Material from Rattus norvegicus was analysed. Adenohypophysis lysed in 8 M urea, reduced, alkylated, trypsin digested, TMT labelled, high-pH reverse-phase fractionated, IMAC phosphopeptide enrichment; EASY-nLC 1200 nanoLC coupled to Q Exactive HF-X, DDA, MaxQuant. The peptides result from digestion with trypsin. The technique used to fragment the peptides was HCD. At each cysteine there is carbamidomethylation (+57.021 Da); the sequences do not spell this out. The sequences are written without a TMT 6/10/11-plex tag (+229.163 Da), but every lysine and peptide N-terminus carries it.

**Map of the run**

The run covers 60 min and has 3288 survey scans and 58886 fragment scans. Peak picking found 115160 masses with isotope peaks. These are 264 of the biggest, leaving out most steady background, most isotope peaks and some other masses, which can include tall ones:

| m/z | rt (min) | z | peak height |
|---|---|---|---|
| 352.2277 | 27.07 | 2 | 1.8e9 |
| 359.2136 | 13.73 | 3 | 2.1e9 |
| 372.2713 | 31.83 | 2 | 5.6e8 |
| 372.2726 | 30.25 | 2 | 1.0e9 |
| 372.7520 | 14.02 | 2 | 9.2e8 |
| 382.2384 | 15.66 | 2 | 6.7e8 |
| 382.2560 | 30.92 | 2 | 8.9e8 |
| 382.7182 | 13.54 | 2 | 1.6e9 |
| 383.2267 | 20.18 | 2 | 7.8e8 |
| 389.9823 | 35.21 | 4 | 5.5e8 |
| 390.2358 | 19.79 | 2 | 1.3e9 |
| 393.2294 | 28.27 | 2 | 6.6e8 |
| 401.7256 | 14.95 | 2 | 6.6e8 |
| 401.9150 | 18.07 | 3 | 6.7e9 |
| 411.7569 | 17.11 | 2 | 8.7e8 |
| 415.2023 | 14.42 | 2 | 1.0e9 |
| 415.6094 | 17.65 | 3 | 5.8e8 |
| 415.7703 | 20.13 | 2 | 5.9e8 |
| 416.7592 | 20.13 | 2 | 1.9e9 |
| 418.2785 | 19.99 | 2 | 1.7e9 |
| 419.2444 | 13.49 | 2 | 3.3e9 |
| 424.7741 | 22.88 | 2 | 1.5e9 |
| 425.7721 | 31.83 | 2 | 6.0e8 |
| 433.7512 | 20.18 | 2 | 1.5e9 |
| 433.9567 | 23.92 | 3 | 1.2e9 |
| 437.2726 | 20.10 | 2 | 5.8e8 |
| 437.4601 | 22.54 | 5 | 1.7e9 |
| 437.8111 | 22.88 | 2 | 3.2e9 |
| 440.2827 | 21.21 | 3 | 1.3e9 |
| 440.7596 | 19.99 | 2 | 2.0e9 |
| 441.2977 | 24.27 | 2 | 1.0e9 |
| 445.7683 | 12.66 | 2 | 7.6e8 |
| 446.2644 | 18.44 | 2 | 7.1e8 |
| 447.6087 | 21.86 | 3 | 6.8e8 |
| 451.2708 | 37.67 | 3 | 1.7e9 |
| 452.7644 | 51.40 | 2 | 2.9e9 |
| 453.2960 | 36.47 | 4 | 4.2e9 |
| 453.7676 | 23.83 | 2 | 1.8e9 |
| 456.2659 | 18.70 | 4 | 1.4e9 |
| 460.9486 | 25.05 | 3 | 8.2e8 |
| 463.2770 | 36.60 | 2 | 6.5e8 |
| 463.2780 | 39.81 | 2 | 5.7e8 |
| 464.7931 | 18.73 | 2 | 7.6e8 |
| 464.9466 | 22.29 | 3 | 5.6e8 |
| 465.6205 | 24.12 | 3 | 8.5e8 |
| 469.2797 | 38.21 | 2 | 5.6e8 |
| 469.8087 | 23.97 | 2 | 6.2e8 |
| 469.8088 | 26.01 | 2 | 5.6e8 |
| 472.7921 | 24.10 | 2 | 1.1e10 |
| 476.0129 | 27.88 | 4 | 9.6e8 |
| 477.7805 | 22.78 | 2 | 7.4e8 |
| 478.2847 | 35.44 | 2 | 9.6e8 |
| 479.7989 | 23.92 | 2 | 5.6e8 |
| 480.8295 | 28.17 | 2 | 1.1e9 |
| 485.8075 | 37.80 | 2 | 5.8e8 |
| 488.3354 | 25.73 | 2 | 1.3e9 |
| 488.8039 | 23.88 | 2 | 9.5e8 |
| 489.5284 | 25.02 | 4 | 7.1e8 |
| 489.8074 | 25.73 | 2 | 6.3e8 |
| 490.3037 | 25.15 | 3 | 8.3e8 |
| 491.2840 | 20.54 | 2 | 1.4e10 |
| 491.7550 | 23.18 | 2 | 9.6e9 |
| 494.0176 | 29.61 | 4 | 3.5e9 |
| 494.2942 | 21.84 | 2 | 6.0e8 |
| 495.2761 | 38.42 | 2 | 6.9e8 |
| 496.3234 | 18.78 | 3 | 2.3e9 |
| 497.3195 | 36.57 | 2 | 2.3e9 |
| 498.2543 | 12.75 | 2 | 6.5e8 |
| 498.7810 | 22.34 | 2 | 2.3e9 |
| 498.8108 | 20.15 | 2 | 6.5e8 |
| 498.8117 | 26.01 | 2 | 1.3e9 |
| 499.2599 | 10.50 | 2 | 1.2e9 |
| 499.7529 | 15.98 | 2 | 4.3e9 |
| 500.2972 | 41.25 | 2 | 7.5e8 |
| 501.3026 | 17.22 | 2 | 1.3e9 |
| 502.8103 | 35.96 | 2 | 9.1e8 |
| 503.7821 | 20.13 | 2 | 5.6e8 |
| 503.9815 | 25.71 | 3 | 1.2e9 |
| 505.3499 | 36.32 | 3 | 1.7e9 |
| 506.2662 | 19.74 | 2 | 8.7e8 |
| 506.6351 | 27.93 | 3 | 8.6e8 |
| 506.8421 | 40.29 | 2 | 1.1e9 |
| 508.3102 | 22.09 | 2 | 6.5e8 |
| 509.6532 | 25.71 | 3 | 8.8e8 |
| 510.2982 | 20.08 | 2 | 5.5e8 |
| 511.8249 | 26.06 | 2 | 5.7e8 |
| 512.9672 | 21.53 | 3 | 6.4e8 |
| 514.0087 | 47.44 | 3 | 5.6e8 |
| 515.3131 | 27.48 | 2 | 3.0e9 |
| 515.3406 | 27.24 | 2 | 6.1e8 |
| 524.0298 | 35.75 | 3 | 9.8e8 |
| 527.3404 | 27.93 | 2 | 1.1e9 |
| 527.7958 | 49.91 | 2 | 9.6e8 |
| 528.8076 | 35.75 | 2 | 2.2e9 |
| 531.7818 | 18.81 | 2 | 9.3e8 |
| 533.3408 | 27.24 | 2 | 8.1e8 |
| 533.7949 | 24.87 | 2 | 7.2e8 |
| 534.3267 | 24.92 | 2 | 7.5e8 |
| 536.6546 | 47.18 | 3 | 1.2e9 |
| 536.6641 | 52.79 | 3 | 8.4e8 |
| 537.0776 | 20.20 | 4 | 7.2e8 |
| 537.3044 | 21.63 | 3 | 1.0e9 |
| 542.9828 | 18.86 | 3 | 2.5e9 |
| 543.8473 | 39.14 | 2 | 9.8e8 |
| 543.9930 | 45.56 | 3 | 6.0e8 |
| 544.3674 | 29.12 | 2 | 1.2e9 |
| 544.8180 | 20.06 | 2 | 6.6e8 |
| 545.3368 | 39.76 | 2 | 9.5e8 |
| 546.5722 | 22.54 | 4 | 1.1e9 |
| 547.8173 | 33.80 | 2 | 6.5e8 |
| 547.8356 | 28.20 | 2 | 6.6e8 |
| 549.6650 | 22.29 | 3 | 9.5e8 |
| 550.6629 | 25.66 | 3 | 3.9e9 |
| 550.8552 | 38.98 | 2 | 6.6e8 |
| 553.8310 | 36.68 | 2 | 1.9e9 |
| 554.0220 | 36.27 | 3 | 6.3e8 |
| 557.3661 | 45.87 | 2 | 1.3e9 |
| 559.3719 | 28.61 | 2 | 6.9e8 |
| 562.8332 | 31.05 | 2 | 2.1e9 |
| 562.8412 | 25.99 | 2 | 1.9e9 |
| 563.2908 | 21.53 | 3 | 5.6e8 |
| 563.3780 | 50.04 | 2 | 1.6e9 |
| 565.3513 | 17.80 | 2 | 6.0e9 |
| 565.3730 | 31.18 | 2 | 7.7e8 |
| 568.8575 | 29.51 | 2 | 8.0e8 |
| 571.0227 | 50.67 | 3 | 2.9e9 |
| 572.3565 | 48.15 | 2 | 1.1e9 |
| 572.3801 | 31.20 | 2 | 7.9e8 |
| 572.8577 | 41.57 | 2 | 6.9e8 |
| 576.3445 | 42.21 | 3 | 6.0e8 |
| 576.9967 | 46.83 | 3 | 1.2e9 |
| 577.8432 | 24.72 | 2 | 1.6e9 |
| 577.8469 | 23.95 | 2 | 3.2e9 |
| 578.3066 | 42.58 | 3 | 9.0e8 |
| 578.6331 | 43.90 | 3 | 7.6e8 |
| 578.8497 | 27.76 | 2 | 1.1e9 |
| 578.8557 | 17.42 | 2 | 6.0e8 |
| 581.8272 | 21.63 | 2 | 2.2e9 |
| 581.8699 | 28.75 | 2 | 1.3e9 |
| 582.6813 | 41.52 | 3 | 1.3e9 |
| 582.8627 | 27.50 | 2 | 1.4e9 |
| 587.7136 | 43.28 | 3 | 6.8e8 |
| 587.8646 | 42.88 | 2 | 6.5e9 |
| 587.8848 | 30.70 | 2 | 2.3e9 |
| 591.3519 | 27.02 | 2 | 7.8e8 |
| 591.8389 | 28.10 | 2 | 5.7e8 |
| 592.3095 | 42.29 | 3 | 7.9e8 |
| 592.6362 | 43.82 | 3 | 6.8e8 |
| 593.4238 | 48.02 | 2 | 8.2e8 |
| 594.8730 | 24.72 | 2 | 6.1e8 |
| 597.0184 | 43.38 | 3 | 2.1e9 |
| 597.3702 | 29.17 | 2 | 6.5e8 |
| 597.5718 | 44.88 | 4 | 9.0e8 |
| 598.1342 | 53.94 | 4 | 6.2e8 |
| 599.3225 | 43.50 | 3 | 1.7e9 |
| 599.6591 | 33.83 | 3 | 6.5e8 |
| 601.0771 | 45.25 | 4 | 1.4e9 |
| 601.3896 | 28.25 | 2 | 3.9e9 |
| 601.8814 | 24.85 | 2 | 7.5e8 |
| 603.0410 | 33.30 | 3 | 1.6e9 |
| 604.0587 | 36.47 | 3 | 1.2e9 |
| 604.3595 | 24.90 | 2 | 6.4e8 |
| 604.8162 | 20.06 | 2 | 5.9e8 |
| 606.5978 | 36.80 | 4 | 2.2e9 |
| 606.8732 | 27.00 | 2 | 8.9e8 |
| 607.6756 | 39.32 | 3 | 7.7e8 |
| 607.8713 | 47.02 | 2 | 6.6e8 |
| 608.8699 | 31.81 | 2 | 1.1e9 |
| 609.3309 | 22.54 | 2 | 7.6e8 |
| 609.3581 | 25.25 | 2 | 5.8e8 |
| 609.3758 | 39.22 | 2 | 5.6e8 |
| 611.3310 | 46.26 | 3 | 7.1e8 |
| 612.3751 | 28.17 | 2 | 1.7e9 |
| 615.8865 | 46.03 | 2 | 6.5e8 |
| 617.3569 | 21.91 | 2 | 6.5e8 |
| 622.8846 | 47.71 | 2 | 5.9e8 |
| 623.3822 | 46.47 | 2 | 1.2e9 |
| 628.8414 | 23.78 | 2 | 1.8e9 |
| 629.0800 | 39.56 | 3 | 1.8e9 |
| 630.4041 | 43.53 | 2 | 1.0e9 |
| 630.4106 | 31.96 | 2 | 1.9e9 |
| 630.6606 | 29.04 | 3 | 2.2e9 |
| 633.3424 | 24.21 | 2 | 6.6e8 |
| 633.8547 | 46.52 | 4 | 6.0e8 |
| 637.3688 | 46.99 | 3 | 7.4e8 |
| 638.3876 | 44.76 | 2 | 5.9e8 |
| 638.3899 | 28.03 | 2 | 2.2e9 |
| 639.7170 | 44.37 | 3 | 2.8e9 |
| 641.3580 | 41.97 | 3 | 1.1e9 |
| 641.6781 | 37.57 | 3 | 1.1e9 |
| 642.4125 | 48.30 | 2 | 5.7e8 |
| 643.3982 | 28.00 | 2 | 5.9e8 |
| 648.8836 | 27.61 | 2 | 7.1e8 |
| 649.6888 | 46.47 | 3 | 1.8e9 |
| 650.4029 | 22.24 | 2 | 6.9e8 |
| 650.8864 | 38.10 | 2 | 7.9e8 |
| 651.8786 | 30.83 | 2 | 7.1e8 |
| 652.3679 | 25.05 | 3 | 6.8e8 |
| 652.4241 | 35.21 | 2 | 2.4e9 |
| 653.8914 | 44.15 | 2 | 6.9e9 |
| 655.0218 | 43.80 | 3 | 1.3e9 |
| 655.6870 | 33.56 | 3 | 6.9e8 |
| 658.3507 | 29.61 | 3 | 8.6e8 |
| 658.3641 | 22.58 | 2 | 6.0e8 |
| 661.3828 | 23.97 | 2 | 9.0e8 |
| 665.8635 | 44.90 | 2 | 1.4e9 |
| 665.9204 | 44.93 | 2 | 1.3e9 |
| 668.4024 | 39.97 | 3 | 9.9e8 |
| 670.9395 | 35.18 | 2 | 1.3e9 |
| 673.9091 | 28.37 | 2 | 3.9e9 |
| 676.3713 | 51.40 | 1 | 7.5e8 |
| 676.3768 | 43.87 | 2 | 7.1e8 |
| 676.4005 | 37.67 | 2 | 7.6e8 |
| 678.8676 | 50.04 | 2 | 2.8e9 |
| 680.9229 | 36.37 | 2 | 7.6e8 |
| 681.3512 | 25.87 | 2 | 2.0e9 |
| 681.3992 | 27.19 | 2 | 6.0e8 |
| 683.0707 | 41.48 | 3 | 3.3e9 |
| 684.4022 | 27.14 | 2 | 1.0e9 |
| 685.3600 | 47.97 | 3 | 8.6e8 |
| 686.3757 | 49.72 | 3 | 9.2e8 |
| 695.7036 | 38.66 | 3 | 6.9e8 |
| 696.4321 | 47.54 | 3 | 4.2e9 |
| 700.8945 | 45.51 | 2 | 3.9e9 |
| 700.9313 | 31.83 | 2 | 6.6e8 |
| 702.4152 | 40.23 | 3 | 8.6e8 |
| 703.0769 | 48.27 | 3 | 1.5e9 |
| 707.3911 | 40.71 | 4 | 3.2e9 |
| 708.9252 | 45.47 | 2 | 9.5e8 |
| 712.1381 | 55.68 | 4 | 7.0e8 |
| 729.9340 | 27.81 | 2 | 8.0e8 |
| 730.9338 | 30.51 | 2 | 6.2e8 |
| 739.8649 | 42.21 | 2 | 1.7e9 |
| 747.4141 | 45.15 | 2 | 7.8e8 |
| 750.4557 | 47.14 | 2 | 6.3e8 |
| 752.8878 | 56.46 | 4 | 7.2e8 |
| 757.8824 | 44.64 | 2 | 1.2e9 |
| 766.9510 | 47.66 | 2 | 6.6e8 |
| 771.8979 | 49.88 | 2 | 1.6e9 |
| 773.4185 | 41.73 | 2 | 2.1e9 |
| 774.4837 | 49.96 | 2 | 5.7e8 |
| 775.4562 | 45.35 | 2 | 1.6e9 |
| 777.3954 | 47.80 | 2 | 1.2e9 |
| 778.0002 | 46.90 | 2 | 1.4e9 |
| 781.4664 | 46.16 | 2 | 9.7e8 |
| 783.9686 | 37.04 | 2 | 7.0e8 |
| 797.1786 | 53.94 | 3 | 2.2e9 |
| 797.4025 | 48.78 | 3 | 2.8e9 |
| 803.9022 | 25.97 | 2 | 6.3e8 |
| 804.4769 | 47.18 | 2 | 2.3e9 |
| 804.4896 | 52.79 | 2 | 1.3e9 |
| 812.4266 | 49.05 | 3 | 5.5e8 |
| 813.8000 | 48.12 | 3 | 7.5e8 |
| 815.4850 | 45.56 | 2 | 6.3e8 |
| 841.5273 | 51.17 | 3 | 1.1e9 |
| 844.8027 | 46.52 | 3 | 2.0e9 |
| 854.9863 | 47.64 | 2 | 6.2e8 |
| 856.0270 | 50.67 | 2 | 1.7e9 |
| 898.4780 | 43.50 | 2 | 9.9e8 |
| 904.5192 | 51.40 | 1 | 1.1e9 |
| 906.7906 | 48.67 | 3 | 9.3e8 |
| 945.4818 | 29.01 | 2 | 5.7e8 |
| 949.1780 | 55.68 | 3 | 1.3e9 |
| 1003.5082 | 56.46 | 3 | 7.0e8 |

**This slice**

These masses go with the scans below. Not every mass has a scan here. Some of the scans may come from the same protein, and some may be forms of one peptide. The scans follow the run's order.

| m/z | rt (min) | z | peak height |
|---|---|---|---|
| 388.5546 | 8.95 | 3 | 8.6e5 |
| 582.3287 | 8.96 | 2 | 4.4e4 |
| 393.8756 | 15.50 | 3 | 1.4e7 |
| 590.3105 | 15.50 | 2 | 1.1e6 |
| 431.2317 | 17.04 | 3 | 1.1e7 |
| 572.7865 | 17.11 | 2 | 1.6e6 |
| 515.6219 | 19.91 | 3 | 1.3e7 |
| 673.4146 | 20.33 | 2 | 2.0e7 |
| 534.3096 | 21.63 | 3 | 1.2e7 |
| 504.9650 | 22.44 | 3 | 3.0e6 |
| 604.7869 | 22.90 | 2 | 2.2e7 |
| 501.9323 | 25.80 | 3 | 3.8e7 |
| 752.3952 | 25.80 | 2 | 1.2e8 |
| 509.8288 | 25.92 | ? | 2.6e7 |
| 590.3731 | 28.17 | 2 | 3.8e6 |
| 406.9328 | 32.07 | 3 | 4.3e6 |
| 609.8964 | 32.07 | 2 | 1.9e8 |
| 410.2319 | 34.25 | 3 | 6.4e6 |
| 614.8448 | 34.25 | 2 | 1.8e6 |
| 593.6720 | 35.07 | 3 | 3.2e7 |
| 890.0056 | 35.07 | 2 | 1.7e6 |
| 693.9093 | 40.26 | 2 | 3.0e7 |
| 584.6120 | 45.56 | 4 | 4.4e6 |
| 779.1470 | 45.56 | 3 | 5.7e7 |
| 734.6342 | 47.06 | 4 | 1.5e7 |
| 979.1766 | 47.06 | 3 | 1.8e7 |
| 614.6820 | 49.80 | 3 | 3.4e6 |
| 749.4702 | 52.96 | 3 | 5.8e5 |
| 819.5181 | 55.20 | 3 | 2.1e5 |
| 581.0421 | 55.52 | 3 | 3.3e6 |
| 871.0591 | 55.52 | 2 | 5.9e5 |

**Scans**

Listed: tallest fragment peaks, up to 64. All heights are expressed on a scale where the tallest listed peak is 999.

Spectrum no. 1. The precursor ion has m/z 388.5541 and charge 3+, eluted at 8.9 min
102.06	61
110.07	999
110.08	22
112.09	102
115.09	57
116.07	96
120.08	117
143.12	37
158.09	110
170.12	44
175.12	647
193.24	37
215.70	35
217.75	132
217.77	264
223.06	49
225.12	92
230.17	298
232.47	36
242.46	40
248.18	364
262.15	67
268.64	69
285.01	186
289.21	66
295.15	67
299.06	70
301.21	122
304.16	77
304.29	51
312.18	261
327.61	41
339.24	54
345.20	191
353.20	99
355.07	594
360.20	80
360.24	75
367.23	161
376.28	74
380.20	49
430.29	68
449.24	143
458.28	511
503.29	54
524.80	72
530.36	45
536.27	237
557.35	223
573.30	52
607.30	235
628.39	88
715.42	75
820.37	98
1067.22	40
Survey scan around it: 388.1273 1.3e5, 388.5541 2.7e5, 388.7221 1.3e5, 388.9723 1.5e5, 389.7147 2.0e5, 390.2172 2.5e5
Peak annotations: 175.12 [y1]; 312.18 [y2]; 449.24 [y3]; 225.12 [y3^2+]; 536.27 [y4]; 268.64 [y4^2+]; 607.30 [y5]; 304.16 [y5^2+]; 345.20 [b1]; 458.28 [b2]; 557.35 [b3]; 628.39 [b4]; 715.42 [b5]; 158.09 [y1-NH3]; 295.15 [y2-NH3]; 430.29 [a2]; 110.07 [imm H]; 112.09 [imm R-NH3]; 230.17 [whole tag]
Peptide: DLVASHHR
How sure: confident
Source protein: Nicotinamide-nucleotide adenylyltransferase (Nmnat3, F7F588)

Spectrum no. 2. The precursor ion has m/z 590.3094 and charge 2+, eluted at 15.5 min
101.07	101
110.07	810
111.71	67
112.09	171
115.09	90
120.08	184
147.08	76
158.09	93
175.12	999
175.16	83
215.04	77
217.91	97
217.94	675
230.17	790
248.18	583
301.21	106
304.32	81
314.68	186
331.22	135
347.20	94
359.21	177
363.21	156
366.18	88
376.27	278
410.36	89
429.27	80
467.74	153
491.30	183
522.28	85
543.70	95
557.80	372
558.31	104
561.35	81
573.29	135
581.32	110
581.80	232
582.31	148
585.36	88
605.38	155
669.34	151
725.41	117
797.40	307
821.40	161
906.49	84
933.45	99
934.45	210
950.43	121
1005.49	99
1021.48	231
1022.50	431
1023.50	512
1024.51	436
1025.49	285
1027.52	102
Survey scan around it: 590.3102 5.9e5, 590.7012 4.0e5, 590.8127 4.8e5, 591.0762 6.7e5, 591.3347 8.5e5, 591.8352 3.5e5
Peak annotations: 175.12 [y1]; 821.40 [y6]; 359.21 [b1]; 522.28 [b2]; 669.34 [b3]; 797.40 [b4]; 934.45 [b5]; 467.74 [b5^2+]; 1005.49 [b6]; 158.09 [y1-NH3]; 366.18 [y3-NH3]; 331.22 [a1]; 581.80 [prec-NH3^2+]; 101.07 [imm Q]; 110.07 [imm H]; 112.09 [imm R-NH3]; 120.08 [imm F]; 230.17 [whole tag]
Peptide: EYFQHAR
How sure: confident
Source protein: Phytanoyl-CoA hydroxylase-interacting protein (Phyhip, Q568Z9)

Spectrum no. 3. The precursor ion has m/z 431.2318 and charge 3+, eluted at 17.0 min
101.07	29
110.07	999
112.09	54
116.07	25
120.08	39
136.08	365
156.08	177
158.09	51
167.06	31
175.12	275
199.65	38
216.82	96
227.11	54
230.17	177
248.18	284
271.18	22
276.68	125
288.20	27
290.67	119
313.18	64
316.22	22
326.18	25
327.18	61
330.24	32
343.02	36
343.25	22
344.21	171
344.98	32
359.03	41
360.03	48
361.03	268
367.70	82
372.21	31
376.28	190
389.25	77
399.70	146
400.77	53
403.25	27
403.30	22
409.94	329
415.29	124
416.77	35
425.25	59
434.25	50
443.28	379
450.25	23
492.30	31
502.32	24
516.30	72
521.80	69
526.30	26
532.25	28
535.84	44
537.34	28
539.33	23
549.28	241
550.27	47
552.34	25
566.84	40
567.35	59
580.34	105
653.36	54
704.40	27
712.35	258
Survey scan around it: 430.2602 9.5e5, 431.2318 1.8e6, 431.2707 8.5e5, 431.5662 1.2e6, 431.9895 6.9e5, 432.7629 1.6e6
Peak annotations: 175.12 [y1]; 288.20 [y2]; 389.25 [y3]; 549.28 [y4]; 712.35 [y5]; 344.21 [b1]; 443.28 [b2]; 580.34 [b3]; 290.67 [b3^2+]; 372.21 [b4^2+]; 158.09 [y1-NH3]; 271.18 [y2-NH3]; 532.25 [y4-NH3]; 316.22 [a1]; 415.29 [a2]; 552.34 [a3]; 110.07 [imm H]; 112.09 [imm R-NH3]; 136.08 [imm Y]; 230.17 [whole tag]
Peptide: NVHYCTLR
How sure: confident
Source protein: Negative elongation factor complex member B (Nelfb, D4ACV0)

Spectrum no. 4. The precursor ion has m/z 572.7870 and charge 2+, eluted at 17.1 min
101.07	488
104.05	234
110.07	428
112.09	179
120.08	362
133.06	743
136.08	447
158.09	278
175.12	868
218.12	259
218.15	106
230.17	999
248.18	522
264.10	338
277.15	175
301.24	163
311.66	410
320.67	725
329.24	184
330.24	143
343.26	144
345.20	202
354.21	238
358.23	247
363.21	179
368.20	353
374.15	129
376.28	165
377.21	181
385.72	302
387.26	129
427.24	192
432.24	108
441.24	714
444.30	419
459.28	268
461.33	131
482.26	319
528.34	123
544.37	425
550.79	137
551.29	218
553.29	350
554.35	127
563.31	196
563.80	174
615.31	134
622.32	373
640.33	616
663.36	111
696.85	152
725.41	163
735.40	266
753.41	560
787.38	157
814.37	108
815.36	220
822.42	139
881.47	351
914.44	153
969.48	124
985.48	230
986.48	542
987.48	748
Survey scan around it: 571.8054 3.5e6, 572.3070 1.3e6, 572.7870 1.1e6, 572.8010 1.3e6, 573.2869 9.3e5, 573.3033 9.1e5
Peak annotations: 133.06 [y1]; 264.10 [y2]; 345.20 [b1]; 482.26 [b2]; 553.29 [b3]; 640.33 [b4]; 320.67 [b4^2+]; 753.41 [b5]; 377.21 [b5^2+]; 881.47 [b6]; 441.24 [b6^2+]; 374.15 [y3-H2O]; 622.32 [b4-H2O]; 311.66 [b4-H2O^2+]; 735.40 [b5-H2O]; 368.20 [b5-H2O^2+]; 432.24 [b6-H2O^2+]; 725.41 [a5]; 101.07 [imm Q]; 104.05 [imm M]; 110.07 [imm H]; 230.17 [whole tag]
Peptide: DHASIQMN
How sure: confident
Source protein: Small ribosomal subunit protein eS21 (Rps21, P05765)

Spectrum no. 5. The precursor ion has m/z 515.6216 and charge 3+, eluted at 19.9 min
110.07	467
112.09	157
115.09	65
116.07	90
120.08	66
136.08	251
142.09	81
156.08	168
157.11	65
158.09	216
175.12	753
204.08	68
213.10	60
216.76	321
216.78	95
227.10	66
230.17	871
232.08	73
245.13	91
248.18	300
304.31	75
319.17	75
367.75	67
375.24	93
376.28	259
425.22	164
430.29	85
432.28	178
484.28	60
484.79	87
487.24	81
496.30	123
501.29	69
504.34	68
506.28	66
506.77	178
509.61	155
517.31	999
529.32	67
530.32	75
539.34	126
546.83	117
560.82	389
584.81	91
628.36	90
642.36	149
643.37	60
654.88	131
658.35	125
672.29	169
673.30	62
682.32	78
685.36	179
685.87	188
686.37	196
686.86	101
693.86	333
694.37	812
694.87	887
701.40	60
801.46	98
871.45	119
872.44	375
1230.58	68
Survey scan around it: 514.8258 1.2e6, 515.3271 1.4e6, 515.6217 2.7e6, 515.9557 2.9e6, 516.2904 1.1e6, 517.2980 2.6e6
Peak annotations: 175.12 [y1]; 425.22 [y3]; 682.32 [y5]; 584.81 [y7^2+]; 367.75 [b2^2+]; 432.28 [b3^2+]; 496.30 [b4^2+]; 560.82 [b5^2+]; 642.36 [b6^2+]; 685.87 [b7^2+]; 157.11 [y1-H2O]; 158.09 [y1-NH3]; 245.13 [y2-NH3]; 509.61 [prec-H2O^3+]; 112.09 [imm R-NH3]; 120.08 [imm F]; 136.08 [imm Y]; 230.17 [whole tag]; 686.37 [b7^2+ isotope]
Peptide: FKEQEYSR
How sure: confident
Source protein: Ankyrin repeat and SOCS box-containing 4 (Asb4, A0ABK0LWN7)

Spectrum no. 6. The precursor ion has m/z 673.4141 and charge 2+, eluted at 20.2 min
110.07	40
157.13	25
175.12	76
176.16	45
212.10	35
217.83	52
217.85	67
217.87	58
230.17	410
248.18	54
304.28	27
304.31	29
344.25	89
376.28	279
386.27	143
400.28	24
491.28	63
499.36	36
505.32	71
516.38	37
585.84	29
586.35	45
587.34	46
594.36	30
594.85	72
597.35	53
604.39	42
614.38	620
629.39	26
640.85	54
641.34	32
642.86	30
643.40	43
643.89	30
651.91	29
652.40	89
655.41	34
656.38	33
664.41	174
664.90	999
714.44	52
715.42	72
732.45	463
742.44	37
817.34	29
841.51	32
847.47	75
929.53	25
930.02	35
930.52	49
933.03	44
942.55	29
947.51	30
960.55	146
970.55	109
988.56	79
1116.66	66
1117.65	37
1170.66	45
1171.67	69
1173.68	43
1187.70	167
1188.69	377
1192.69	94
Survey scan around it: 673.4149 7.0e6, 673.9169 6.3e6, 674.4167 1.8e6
Peak annotations: 376.28 [y1]; 505.32 [y2]; 604.39 [y3]; 732.45 [y4]; 847.47 [y5]; 960.55 [y6]; 386.27 [b1]; 499.36 [b2]; 614.38 [b3]; 742.44 [b4]; 841.51 [b5]; 970.55 [b6]; 714.44 [y4-H2O]; 715.42 [y4-NH3]; 942.55 [y6-H2O]; 597.35 [b3-NH3]; 664.41 [prec-H2O^2+]; 664.90 [prec-NH3^2+]; 230.17 [whole tag]
Peptide: RLDQVEK
How sure: confident
Source protein: ATP synthase peripheral stalk subunit OSCP, mitochondrial (Atp5po, Q06647)

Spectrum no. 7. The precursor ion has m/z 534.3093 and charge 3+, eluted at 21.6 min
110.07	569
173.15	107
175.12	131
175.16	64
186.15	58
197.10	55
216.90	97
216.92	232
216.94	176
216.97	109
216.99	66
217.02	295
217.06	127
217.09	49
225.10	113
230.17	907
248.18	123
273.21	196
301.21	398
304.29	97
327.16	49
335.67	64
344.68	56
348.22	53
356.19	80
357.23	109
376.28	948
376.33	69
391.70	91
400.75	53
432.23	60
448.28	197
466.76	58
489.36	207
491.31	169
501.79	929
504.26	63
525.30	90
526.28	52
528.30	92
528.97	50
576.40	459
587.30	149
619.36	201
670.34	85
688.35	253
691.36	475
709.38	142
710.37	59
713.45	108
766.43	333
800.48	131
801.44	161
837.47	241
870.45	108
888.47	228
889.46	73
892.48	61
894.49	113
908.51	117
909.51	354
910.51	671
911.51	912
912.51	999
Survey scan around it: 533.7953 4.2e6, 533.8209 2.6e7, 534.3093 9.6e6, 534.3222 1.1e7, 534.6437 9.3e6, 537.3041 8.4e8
Peak annotations: 376.28 [y1]; 489.36 [y2]; 576.40 [y3]; 713.45 [y4]; 357.23 [y4^2+]; 800.48 [y5]; 400.75 [y5^2+]; 587.30 [b3]; 688.35 [b4]; 801.44 [b5]; 888.47 [b6]; 348.22 [y4-H2O^2+]; 448.28 [y6-H2O^2+]; 670.34 [b4-H2O]; 870.45 [b6-H2O]; 504.26 [b7-H2O^2+]; 528.30 [prec-H2O^3+]; 110.07 [imm H]; 230.17 [whole tag]
Peptide: DNQTLSHSLK
How sure: confident
Source protein: Vesicle transport protein USE1 (Use1, A0A8I6A1D9)

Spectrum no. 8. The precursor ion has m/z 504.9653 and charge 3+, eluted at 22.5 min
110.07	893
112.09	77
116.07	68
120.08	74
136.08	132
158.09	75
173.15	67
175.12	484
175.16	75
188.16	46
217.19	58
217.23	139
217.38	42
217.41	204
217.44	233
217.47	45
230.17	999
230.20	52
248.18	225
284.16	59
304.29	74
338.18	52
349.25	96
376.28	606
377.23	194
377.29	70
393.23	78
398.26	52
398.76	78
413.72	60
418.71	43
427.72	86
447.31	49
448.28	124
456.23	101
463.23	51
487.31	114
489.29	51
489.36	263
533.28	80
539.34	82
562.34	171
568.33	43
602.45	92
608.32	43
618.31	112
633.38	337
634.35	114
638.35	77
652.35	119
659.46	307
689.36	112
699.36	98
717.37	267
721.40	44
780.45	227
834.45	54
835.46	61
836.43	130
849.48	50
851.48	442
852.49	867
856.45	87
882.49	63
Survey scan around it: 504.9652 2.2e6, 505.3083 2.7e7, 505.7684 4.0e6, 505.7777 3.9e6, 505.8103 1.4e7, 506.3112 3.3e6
Peak annotations: 376.28 [y1]; 489.36 [y2]; 602.45 [y3]; 659.46 [y4]; 398.76 [y5^2+]; 533.28 [b3]; 717.37 [b5]; 427.72 [b6^2+]; 456.23 [b7^2+]; 699.36 [b5-H2O]; 418.71 [b6-H2O^2+]; 110.07 [imm H]; 230.17 [whole tag]
Peptide: ESSPSHGLLK
How sure: confident
Source protein: Deubiquitinating protein VCPIP1 (Vcpip1, Q8CF97)

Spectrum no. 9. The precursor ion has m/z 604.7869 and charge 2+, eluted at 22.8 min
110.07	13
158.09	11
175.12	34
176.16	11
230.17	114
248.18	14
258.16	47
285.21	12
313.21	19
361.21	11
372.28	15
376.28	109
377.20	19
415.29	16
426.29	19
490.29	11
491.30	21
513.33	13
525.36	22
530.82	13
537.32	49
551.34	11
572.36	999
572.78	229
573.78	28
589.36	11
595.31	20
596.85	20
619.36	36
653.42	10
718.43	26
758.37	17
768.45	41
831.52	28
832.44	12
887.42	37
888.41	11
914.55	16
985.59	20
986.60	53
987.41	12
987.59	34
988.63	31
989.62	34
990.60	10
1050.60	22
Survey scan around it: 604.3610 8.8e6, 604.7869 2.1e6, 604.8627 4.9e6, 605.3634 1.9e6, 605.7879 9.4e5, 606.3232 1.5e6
Peak annotations: 175.12 [y1]; 361.21 [b1]; 595.31 [b3]; 758.37 [b4]; 887.42 [b5]; 158.09 [y1-NH3]; 258.16 [y2-CH4SO]; 572.78 [prec-CH4SO^2+]; 230.17 [whole tag]
Peptide: MAYYEM[+15.9949]R
How sure: fairly confident
Source protein: N-acylneuraminate cytidylyltransferase (Cmas, F7F0E0)

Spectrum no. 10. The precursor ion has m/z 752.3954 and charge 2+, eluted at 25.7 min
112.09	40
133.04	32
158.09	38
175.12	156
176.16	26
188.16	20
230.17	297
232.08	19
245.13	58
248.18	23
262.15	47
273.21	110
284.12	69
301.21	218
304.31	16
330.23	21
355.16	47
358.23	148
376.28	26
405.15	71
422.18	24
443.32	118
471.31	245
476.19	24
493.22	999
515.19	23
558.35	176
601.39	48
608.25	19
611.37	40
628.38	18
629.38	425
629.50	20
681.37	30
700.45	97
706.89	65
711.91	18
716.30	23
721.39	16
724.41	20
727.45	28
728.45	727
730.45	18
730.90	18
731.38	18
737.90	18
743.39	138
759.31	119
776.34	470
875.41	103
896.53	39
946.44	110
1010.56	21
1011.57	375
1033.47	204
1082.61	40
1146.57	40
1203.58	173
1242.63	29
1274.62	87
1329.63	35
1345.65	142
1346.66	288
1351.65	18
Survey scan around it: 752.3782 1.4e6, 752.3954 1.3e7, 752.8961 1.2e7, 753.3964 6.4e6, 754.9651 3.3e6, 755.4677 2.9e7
Peak annotations: 175.12 [y1]; 262.15 [y2]; 422.18 [y3]; 493.22 [y4]; 608.25 [y5]; 776.34 [y7]; 875.41 [y8]; 946.44 [y9]; 1033.47 [y10]; 1203.58 [y12]; 301.21 [b1]; 358.23 [b2]; 471.31 [b3]; 558.35 [b4]; 629.38 [b5]; 728.45 [b6]; 896.53 [b8]; 1011.57 [b9]; 1082.61 [b10]; 1242.63 [b11]; 158.09 [y1-NH3]; 245.13 [y2-NH3]; 405.15 [y3-NH3]; 476.19 [y4-NH3]; 759.31 [y7-NH3]; 611.37 [b5-H2O]; 273.21 [a1]; 330.23 [a2]; 443.32 [a3]; 601.39 [a5]; 700.45 [a6]; 743.39 [prec-H2O^2+]; 232.08 [int. AC]; 284.12 [int. PAD]; 355.16 [int. PADA]; 515.19 [int. PADAC]; 112.09 [imm R-NH3]; 133.04 [imm C(cam)]; 230.17 [whole tag]
Peptide: AGLSAVPADACSR
How sure: confident
Source protein: N-acylneuraminate cytidylyltransferase (Cmas, F7F0E0)

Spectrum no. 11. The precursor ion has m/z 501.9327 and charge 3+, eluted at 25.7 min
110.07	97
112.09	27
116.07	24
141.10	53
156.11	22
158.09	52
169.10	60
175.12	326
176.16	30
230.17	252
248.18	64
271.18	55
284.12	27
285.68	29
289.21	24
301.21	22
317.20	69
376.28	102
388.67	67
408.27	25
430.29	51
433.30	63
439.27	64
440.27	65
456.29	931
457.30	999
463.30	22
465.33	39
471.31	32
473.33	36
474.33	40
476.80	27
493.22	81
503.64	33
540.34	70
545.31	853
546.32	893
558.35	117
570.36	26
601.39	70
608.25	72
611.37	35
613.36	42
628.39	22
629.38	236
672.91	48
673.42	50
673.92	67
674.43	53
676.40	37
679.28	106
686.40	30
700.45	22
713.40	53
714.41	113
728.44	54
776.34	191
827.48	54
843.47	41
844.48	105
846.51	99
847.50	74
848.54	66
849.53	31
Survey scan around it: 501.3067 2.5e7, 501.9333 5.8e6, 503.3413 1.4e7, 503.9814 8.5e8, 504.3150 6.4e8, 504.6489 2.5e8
The same neutral mass as scan 10, in a different charge state and at about the same time. Shared peaks include that scan's b3, b4, b5, b6, y1, y4, y5 and y7.
Peak annotations: 175.12 [y1]; 493.22 [y4]; 608.25 [y5]; 679.28 [y6]; 776.34 [y7]; 388.67 [y7^2+]; 301.21 [b1]; 471.31 [b3]; 558.35 [b4]; 629.38 [b5]; 728.44 [b6]; 158.09 [y1-NH3]; 540.34 [b4-H2O]; 611.37 [b5-H2O]; 601.39 [a5]; 700.45 [a6]; 112.09 [imm R-NH3]; 230.17 [whole tag]
Peptide: AGLSAVPADACSR
How sure: confident
Source protein: N-acylneuraminate cytidylyltransferase (Cmas, F7F0E0)

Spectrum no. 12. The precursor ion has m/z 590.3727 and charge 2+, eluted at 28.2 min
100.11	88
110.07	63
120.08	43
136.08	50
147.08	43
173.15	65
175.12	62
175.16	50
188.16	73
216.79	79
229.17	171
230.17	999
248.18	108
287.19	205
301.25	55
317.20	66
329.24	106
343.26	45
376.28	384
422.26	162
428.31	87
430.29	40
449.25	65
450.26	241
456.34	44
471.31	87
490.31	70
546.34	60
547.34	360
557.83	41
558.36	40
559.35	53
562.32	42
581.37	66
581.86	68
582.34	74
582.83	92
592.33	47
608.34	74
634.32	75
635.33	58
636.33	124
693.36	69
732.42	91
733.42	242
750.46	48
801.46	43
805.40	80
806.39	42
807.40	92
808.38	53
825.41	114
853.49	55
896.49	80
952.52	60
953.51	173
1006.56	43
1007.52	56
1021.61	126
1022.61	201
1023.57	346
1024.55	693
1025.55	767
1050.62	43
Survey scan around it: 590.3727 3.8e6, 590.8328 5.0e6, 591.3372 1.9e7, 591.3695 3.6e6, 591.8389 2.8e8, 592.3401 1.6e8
Peak annotations: 376.28 [y1]; 750.46 [y5]; 317.20 [b1]; 430.29 [b2]; 733.42 [y5-NH3]; 581.37 [prec-H2O^2+]; 581.86 [prec-NH3^2+]; 230.17 [whole tag]
Peptide: SLSSSLK
How sure: doubtful
Could also be: SISSSLK (doubtful); SLSSLSK (doubtful)
Source protein: Inhibitor of Bruton tyrosine kinase (Ibtk, A0A8I5ZUJ7), if the peptide is right

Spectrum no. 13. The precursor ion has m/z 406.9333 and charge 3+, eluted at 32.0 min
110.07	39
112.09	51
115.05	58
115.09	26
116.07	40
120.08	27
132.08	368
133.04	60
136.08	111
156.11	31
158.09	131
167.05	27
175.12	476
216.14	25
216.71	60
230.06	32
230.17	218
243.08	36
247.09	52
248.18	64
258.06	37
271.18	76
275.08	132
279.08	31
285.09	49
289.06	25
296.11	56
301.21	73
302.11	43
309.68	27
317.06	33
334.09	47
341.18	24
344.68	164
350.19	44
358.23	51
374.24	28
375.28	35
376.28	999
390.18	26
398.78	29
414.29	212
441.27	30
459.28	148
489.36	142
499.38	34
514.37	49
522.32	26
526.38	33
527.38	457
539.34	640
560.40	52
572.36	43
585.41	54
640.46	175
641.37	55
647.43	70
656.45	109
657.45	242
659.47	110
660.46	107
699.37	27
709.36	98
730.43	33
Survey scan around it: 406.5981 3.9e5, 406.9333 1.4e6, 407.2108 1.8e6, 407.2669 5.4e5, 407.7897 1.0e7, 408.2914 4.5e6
Peak annotations: 376.28 [y1]; 489.36 [y2]; 560.40 [y3]; 647.43 [y4]; 358.23 [b1]; 459.28 [b2]; 572.36 [b3]; 730.43 [b5]; 441.27 [b2-H2O]; 230.17 [whole tag]
Peptide: QTLSALK
How sure: confident
Source protein: N-acylneuraminate cytidylyltransferase (Cmas, F7F0E0)

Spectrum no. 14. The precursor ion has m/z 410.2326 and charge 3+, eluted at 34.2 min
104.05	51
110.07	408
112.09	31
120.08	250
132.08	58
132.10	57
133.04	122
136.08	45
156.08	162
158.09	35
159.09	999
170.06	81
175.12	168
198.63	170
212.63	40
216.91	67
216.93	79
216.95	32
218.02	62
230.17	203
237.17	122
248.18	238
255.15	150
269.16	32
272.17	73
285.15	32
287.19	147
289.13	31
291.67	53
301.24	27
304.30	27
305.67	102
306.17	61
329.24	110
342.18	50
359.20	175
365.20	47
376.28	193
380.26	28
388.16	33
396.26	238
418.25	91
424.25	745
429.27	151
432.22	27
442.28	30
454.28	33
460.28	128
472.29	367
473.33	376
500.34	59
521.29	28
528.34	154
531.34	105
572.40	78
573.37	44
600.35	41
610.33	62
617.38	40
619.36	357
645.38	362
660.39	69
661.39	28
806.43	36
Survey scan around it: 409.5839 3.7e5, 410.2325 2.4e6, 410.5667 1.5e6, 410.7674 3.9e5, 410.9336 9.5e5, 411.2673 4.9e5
Peak annotations: 175.12 [y1]; 272.17 [y2]; 359.20 [y3]; 472.29 [y4]; 619.36 [y5]; 287.19 [b1]; 424.25 [b2]; 212.63 [b2^2+]; 610.33 [b3]; 305.67 [b3^2+]; 158.09 [y1-NH3]; 255.15 [y2-NH3]; 342.18 [y3-NH3]; 454.28 [y4-H2O]; 396.26 [a2]; 110.07 [imm H]; 112.09 [imm R-NH3]; 120.08 [imm F]; 159.09 [imm W]; 230.17 [whole tag]
Peptide: GHWFLSPR
How sure: confident
Source protein: Phytanoyl-CoA hydroxylase-interacting protein (Phyhip, Q568Z9) (or a close relative)

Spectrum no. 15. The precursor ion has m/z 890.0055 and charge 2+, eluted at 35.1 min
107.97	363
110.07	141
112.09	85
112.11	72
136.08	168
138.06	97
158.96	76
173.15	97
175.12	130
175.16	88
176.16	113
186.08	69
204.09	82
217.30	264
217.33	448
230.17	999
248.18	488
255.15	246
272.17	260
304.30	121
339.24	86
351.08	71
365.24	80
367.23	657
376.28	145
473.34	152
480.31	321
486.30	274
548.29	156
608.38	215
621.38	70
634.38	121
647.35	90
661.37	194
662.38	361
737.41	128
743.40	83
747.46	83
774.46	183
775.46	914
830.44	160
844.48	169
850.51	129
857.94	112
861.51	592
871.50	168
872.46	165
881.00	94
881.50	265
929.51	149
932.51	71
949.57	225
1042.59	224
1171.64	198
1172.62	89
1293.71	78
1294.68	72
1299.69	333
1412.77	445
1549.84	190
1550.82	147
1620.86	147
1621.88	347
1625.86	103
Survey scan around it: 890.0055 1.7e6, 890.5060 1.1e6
Peak annotations: 175.12 [y1]; 272.17 [y2]; 486.30 [y4]; 743.40 [y6]; 830.44 [y7]; 929.51 [y8]; 1042.59 [y9]; 1171.64 [y10]; 1299.69 [y11]; 1412.77 [y12]; 367.23 [b1]; 480.31 [b2]; 608.38 [b3]; 737.41 [b4]; 850.51 [b5]; 949.57 [b6]; 1293.71 [b9]; 647.35 [b9^2+]; 255.15 [y2-NH3]; 339.24 [a1]; 881.00 [prec-H2O^2+]; 881.50 [prec-NH3^2+]; 110.07 [imm H]; 112.09 [imm R-NH3]; 230.17 [whole tag]
Peptide: HLQELVSQETLPR
How sure: confident
Source protein: Negative elongation factor complex member B (Nelfb, D4ACV0)

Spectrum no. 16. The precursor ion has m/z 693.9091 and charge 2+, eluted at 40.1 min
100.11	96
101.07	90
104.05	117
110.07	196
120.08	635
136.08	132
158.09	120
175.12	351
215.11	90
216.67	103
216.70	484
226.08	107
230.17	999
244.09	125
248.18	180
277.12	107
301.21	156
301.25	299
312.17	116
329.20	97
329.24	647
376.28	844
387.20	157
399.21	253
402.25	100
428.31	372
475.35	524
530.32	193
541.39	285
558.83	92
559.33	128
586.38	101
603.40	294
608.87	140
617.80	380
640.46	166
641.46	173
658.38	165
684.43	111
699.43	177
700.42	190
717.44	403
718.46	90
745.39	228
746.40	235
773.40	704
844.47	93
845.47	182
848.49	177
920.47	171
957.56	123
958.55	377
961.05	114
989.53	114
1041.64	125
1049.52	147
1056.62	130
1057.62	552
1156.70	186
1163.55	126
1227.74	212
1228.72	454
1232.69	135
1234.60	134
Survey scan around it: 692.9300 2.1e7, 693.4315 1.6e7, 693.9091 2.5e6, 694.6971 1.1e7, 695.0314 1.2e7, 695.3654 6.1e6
Peak annotations: -
Peptide: no reliable match
Part of the spectrum fits: ATQQDFENAMNQVK (3+, m/z 694.70): 376.28 [y1]; 402.25 [b2]; 475.35 [y2]; 530.32 [b3]; 603.40 [y3]; 717.44 [y4]; 773.40 [b5]; 848.49 [y5]; 920.47 [b6]; 1163.55 [b8]

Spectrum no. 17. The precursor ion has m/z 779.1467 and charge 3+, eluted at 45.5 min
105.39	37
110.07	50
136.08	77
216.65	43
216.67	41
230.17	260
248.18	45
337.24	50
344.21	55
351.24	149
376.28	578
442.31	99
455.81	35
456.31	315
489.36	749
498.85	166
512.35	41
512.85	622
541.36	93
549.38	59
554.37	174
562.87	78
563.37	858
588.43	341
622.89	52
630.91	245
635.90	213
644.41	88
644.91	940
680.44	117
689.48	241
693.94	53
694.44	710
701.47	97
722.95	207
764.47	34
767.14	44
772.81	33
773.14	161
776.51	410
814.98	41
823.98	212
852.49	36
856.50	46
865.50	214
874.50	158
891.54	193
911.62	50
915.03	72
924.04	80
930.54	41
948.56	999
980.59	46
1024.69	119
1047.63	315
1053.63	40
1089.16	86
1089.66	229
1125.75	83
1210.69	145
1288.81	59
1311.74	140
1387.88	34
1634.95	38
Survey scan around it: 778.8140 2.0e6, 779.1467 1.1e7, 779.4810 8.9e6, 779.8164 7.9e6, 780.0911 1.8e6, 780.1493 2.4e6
Peak annotations: 376.28 [y1]; 489.36 [y2]; 588.43 [y3]; 689.48 [y4]; 776.51 [y5]; 891.54 [y6]; 948.56 [y7]; 1047.63 [y8]; 1210.69 [y9]; 1311.74 [y10]; 1634.95 [y13]; 344.21 [b1]; 701.47 [b2]; 351.24 [b2^2+]; 456.31 [b4^2+]; 1024.69 [b5]; 512.85 [b5^2+]; 1125.75 [b6]; 563.37 [b6^2+]; 1288.81 [b7]; 644.91 [b7^2+]; 1387.88 [b8]; 694.44 [b8^2+]; 722.95 [b9^2+]; 823.98 [b11^2+]; 874.50 [b12^2+]; 924.04 [b13^2+]; 980.59 [b14^2+]; 554.37 [b6-H2O^2+]; 635.90 [b7-H2O^2+]; 814.98 [b11-H2O^2+]; 865.50 [b12-H2O^2+]; 915.03 [b13-H2O^2+]; 773.14 [prec-H2O^3+]; 136.08 [imm Y]; 230.17 [whole tag]
Peptide: NKPLITYVGDSTVLK
How sure: confident
Source protein: Embigin (Emb, O88775)

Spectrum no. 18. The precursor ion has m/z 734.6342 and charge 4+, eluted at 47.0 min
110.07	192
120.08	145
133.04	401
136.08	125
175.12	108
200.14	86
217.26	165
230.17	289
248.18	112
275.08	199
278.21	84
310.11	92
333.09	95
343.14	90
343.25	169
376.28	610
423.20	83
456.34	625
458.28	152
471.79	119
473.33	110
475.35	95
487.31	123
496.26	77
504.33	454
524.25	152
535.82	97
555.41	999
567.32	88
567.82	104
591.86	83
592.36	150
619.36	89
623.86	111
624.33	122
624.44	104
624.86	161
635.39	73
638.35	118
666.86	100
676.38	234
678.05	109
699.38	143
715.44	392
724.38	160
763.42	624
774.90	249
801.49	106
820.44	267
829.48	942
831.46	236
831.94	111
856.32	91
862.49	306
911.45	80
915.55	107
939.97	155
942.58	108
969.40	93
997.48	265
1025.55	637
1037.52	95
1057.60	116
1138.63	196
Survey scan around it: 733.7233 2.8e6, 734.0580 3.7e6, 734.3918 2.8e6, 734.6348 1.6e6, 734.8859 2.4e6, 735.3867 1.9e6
Peak annotations: 376.28 [y1]; 504.33 [y2]; 619.36 [y3]; 676.38 [y4]; 763.42 [y5]; 862.49 [y6]; 1025.55 [y7]; 1138.63 [y8]; 638.35 [y9^2+]; 666.86 [y10^2+]; 724.38 [y11^2+]; 774.90 [y12^2+]; 911.45 [y14^2+]; 939.97 [y15^2+]; 997.48 [y16^2+]; 343.25 [b1]; 456.34 [b2]; 555.41 [b3]; 715.44 [b4]; 829.48 [b5]; 1057.60 [b7]; 1037.52 [b16^2+]; 487.31 [y2-NH3]; 275.08 [int. CN]; 310.11 [int. N[+0.9840]GH]; 333.09 [int. DGC]; 423.20 [int. N[+0.9840]GHI]; 110.07 [imm H]; 133.04 [imm C(cam)]; 136.08 [imm Y]; 230.17 [whole tag]
Peptide: LLVCNIDGCLTN[+0.9840]GHIYVSGDQK
How sure: confident
Source protein: N-acylneuraminate cytidylyltransferase (Cmas, F7F0E0)

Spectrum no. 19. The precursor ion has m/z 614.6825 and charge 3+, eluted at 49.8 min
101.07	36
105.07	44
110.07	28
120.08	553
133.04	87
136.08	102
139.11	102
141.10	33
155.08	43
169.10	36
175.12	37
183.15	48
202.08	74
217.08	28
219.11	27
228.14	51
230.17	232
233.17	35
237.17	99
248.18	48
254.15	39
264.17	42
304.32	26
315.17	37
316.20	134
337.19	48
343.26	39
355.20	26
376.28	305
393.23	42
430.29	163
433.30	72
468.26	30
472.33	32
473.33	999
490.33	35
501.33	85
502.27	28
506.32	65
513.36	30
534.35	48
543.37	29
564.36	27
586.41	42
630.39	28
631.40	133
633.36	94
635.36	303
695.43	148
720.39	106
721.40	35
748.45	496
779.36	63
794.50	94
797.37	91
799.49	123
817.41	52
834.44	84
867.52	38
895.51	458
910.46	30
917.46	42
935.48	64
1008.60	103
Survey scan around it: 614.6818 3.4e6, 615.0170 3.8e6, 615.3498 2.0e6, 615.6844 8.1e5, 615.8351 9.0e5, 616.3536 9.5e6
Peak annotations: 376.28 [y1]; 473.33 [y2]; 237.17 [y2^2+]; 633.36 [y3]; 720.39 [y4]; 834.44 [y5]; 393.23 [b1]; 506.32 [b2]; 635.36 [b3]; 748.45 [b4]; 895.51 [b5]; 1008.60 [b6]; 817.41 [y5-NH3]; 867.52 [a5]; 202.08 [int. NS]; 228.14 [int. LN]; 315.17 [int. LNS]; 120.08 [imm F]; 133.04 [imm C(cam)]; 136.08 [imm Y]; 230.17 [whole tag]
Peptide: YIELFLNSCPK
How sure: confident
Source protein: G-rich sequence factor 1 (Grsf1, A0A8I6G4I5)

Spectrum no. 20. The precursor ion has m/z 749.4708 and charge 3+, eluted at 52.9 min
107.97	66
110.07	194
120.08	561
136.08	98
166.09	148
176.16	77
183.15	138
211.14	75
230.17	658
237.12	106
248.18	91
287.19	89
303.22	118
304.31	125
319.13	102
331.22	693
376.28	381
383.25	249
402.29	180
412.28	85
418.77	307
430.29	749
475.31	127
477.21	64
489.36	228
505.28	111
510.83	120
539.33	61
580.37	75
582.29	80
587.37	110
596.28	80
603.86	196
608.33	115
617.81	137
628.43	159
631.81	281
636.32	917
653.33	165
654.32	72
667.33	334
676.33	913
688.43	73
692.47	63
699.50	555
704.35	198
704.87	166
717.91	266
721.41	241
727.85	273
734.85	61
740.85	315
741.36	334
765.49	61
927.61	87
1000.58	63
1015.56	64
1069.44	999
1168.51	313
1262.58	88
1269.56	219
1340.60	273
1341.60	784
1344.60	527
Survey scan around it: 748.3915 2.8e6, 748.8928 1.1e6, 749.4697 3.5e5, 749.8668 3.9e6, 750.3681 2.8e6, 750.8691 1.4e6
Peak annotations: 376.28 [y1]; 489.36 [y2]; 699.50 [y4]; 927.61 [y6]; 331.22 [b1]; 628.43 [b4]; 765.49 [b5]; 383.25 [b5^2+]; 418.77 [b6^2+]; 475.31 [b7^2+]; 510.83 [b8^2+]; 539.33 [b9^2+]; 603.86 [b10^2+]; 717.91 [b12^2+]; 303.22 [a1]; 110.07 [imm H]; 230.17 [whole tag]
Peptide: TLLAHAIAGELDLPILK
How sure: confident
Source protein: Nuclear VCP-like (Nvl, A0ABK0LVZ7)

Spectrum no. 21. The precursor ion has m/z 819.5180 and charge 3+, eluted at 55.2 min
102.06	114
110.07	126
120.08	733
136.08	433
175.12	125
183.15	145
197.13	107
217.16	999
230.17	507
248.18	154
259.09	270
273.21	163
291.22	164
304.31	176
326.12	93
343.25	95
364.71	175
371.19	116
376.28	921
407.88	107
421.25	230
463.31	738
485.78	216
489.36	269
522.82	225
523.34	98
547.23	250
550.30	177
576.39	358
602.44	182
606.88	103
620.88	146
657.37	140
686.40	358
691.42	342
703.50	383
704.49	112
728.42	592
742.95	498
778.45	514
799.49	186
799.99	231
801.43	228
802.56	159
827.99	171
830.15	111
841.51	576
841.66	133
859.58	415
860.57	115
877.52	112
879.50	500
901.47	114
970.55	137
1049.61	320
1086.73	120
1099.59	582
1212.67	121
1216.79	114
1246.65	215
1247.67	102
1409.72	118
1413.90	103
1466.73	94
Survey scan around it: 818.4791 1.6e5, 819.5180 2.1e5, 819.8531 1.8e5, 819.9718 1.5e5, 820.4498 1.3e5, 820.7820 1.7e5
Peak annotations: 376.28 [y1]; 489.36 [y2]; 602.44 [y3]; 703.50 [y4]; 802.56 [y5]; 859.58 [y6]; 1216.79 [y9]; 522.82 [b5^2+]; 620.88 [b7^2+]; 686.40 [b8^2+]; 742.95 [b9^2+]; 799.49 [b10^2+]; 827.99 [b11^2+]; 877.52 [b12^2+]; 230.17 [whole tag]; 799.99 [b10^2+ isotope]
Peptide: SCKPIPVMLLGVTLLK
How sure: confident
Source protein: Solute carrier family 35 member B1 (Slc35b1, Q6V7K3)
Probably co-isolated: IDAQAIEEFYGLTSDISK (3+, m/z 820.12): 463.31 [y2]; 576.39 [y3]; 657.37 [b4]; 691.42 [y4]; 728.42 [b5]; 778.45 [y5]; 879.50 [y6]; 970.55 [b7]; 1049.61 [y8]; 1099.59 [b8]; 1212.67 [y9]; 1246.65 [b9]; 1409.72 [b10]

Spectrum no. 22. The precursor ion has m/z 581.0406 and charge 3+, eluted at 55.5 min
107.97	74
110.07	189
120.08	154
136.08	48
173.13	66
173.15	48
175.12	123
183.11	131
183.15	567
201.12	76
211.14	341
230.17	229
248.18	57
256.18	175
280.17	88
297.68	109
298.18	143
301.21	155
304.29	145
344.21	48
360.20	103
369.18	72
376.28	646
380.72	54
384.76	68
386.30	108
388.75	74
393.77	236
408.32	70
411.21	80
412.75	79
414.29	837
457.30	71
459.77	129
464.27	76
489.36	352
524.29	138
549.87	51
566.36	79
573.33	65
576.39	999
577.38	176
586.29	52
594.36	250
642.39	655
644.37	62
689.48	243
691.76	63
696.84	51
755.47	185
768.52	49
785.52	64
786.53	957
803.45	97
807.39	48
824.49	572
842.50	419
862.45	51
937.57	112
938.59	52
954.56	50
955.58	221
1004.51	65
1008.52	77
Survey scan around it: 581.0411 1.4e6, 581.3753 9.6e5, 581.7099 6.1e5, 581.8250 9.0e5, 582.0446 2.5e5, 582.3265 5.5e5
Peak annotations: 376.28 [y1]; 489.36 [y2]; 576.39 [y3]; 689.48 [y4]; 786.53 [y5]; 393.77 [y5^2+]; 301.21 [b1]; 414.29 [b2]; 642.39 [b4]; 755.47 [b5]; 842.50 [b6]; 955.58 [b7]; 768.52 [y5-H2O]; 384.76 [y5-H2O^2+]; 824.49 [b6-H2O]; 937.57 [b7-H2O]; 386.30 [a2]; 173.13 [int. LS-CO]; 183.11 [int. LS-H2O]; 183.15 [int. IP-CO]; 201.12 [int. LS]; 211.14 [int. IP]; 280.17 [int. SLP-H2O]; 298.18 [int. SLP]; 230.17 [whole tag]
Peptide: AIPMLSLPLSLK
How sure: confident
Source protein: Ankyrin repeat and SOCS box-containing 4 (Asb4, A0ABK0LWN7)

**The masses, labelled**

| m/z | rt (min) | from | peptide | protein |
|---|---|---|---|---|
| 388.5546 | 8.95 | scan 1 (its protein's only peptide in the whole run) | DLVASHHR | Nmnat3 (rests on one peptide) |
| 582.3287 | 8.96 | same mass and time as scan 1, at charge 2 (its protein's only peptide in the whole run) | DLVASHHR | Nmnat3 (rests on one peptide) |
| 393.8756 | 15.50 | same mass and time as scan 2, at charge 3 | EYFQHAR | Phyhip |
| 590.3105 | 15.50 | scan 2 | EYFQHAR | Phyhip |
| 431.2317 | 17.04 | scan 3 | NVHYCTLR | Nelfb |
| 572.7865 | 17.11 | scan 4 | DHASIQMN | Rps21 |
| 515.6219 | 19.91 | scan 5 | FKEQEYSR | Asb4 |
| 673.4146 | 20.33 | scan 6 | RLDQVEK | Atp5po |
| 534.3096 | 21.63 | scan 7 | DNQTLSHSLK | Use1 |
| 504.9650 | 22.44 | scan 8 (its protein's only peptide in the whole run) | ESSPSHGLLK | Vcpip1 (rests on one peptide) |
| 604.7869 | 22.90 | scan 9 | MAYYEM[+15.9949]R | Cmas |
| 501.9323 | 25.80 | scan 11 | AGLSAVPADACSR | Cmas |
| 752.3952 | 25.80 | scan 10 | AGLSAVPADACSR | Cmas |
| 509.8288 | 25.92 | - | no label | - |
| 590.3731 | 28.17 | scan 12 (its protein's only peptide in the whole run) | SLSSSLK (only a guess) | Ibtk, if the peptide is right (rests on one peptide) |
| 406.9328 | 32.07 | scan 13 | QTLSALK | Cmas |
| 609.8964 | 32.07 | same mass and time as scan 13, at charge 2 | QTLSALK | Cmas |
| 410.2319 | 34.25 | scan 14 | GHWFLSPR | Phyhip (or a close relative) |
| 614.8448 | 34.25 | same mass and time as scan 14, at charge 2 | GHWFLSPR | Phyhip (or a close relative) |
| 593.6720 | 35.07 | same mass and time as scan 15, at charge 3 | HLQELVSQETLPR | Nelfb |
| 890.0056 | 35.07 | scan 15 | HLQELVSQETLPR | Nelfb |
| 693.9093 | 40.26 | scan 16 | no label | - |
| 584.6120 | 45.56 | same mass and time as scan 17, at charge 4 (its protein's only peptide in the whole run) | NKPLITYVGDSTVLK | Emb (rests on one peptide) |
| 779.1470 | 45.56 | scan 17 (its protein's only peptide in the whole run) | NKPLITYVGDSTVLK | Emb (rests on one peptide) |
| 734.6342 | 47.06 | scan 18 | LLVCNIDGCLTN[+0.9840]GHIYVSGDQK | Cmas |
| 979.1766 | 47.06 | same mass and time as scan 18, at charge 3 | LLVCNIDGCLTN[+0.9840]GHIYVSGDQK | Cmas |
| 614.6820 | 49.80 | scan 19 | YIELFLNSCPK | Grsf1 |
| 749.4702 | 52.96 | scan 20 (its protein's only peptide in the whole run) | TLLAHAIAGELDLPILK | Nvl (rests on one peptide) |
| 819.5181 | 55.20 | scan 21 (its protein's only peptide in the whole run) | SCKPIPVMLLGVTLLK | Slc35b1 (rests on one peptide) |
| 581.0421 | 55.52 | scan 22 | AIPMLSLPLSLK | Asb4 |
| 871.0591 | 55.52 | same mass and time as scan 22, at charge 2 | AIPMLSLPLSLK | Asb4 |

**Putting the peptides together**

- Scans 2 and 14: 2 peptides of Phytanoyl-CoA hydroxylase-interacting protein (Phyhip, Q568Z9). These scans cover residues 74-81 and 147-153 of its 330 residues. 1 of the peptides could also come from a close relative.
- Scans 3 and 15: 2 peptides of Negative elongation factor complex member B (Nelfb, D4ACV0). These scans cover residues 282-289 and 372-384 of its 631 residues.
- Scans 5 and 22: 2 peptides of Ankyrin repeat and SOCS box-containing 4 (Asb4, A0ABK0LWN7). These scans cover residues 260-267 and 441-452 of its 464 residues.
- Scans 9, 10, 11, 13 and 18: 4 peptides of N-acylneuraminate cytidylyltransferase (Cmas, F7F0E0). These scans cover residues 233-239, 275-296, 330-336 and 382-394 of its 432 residues.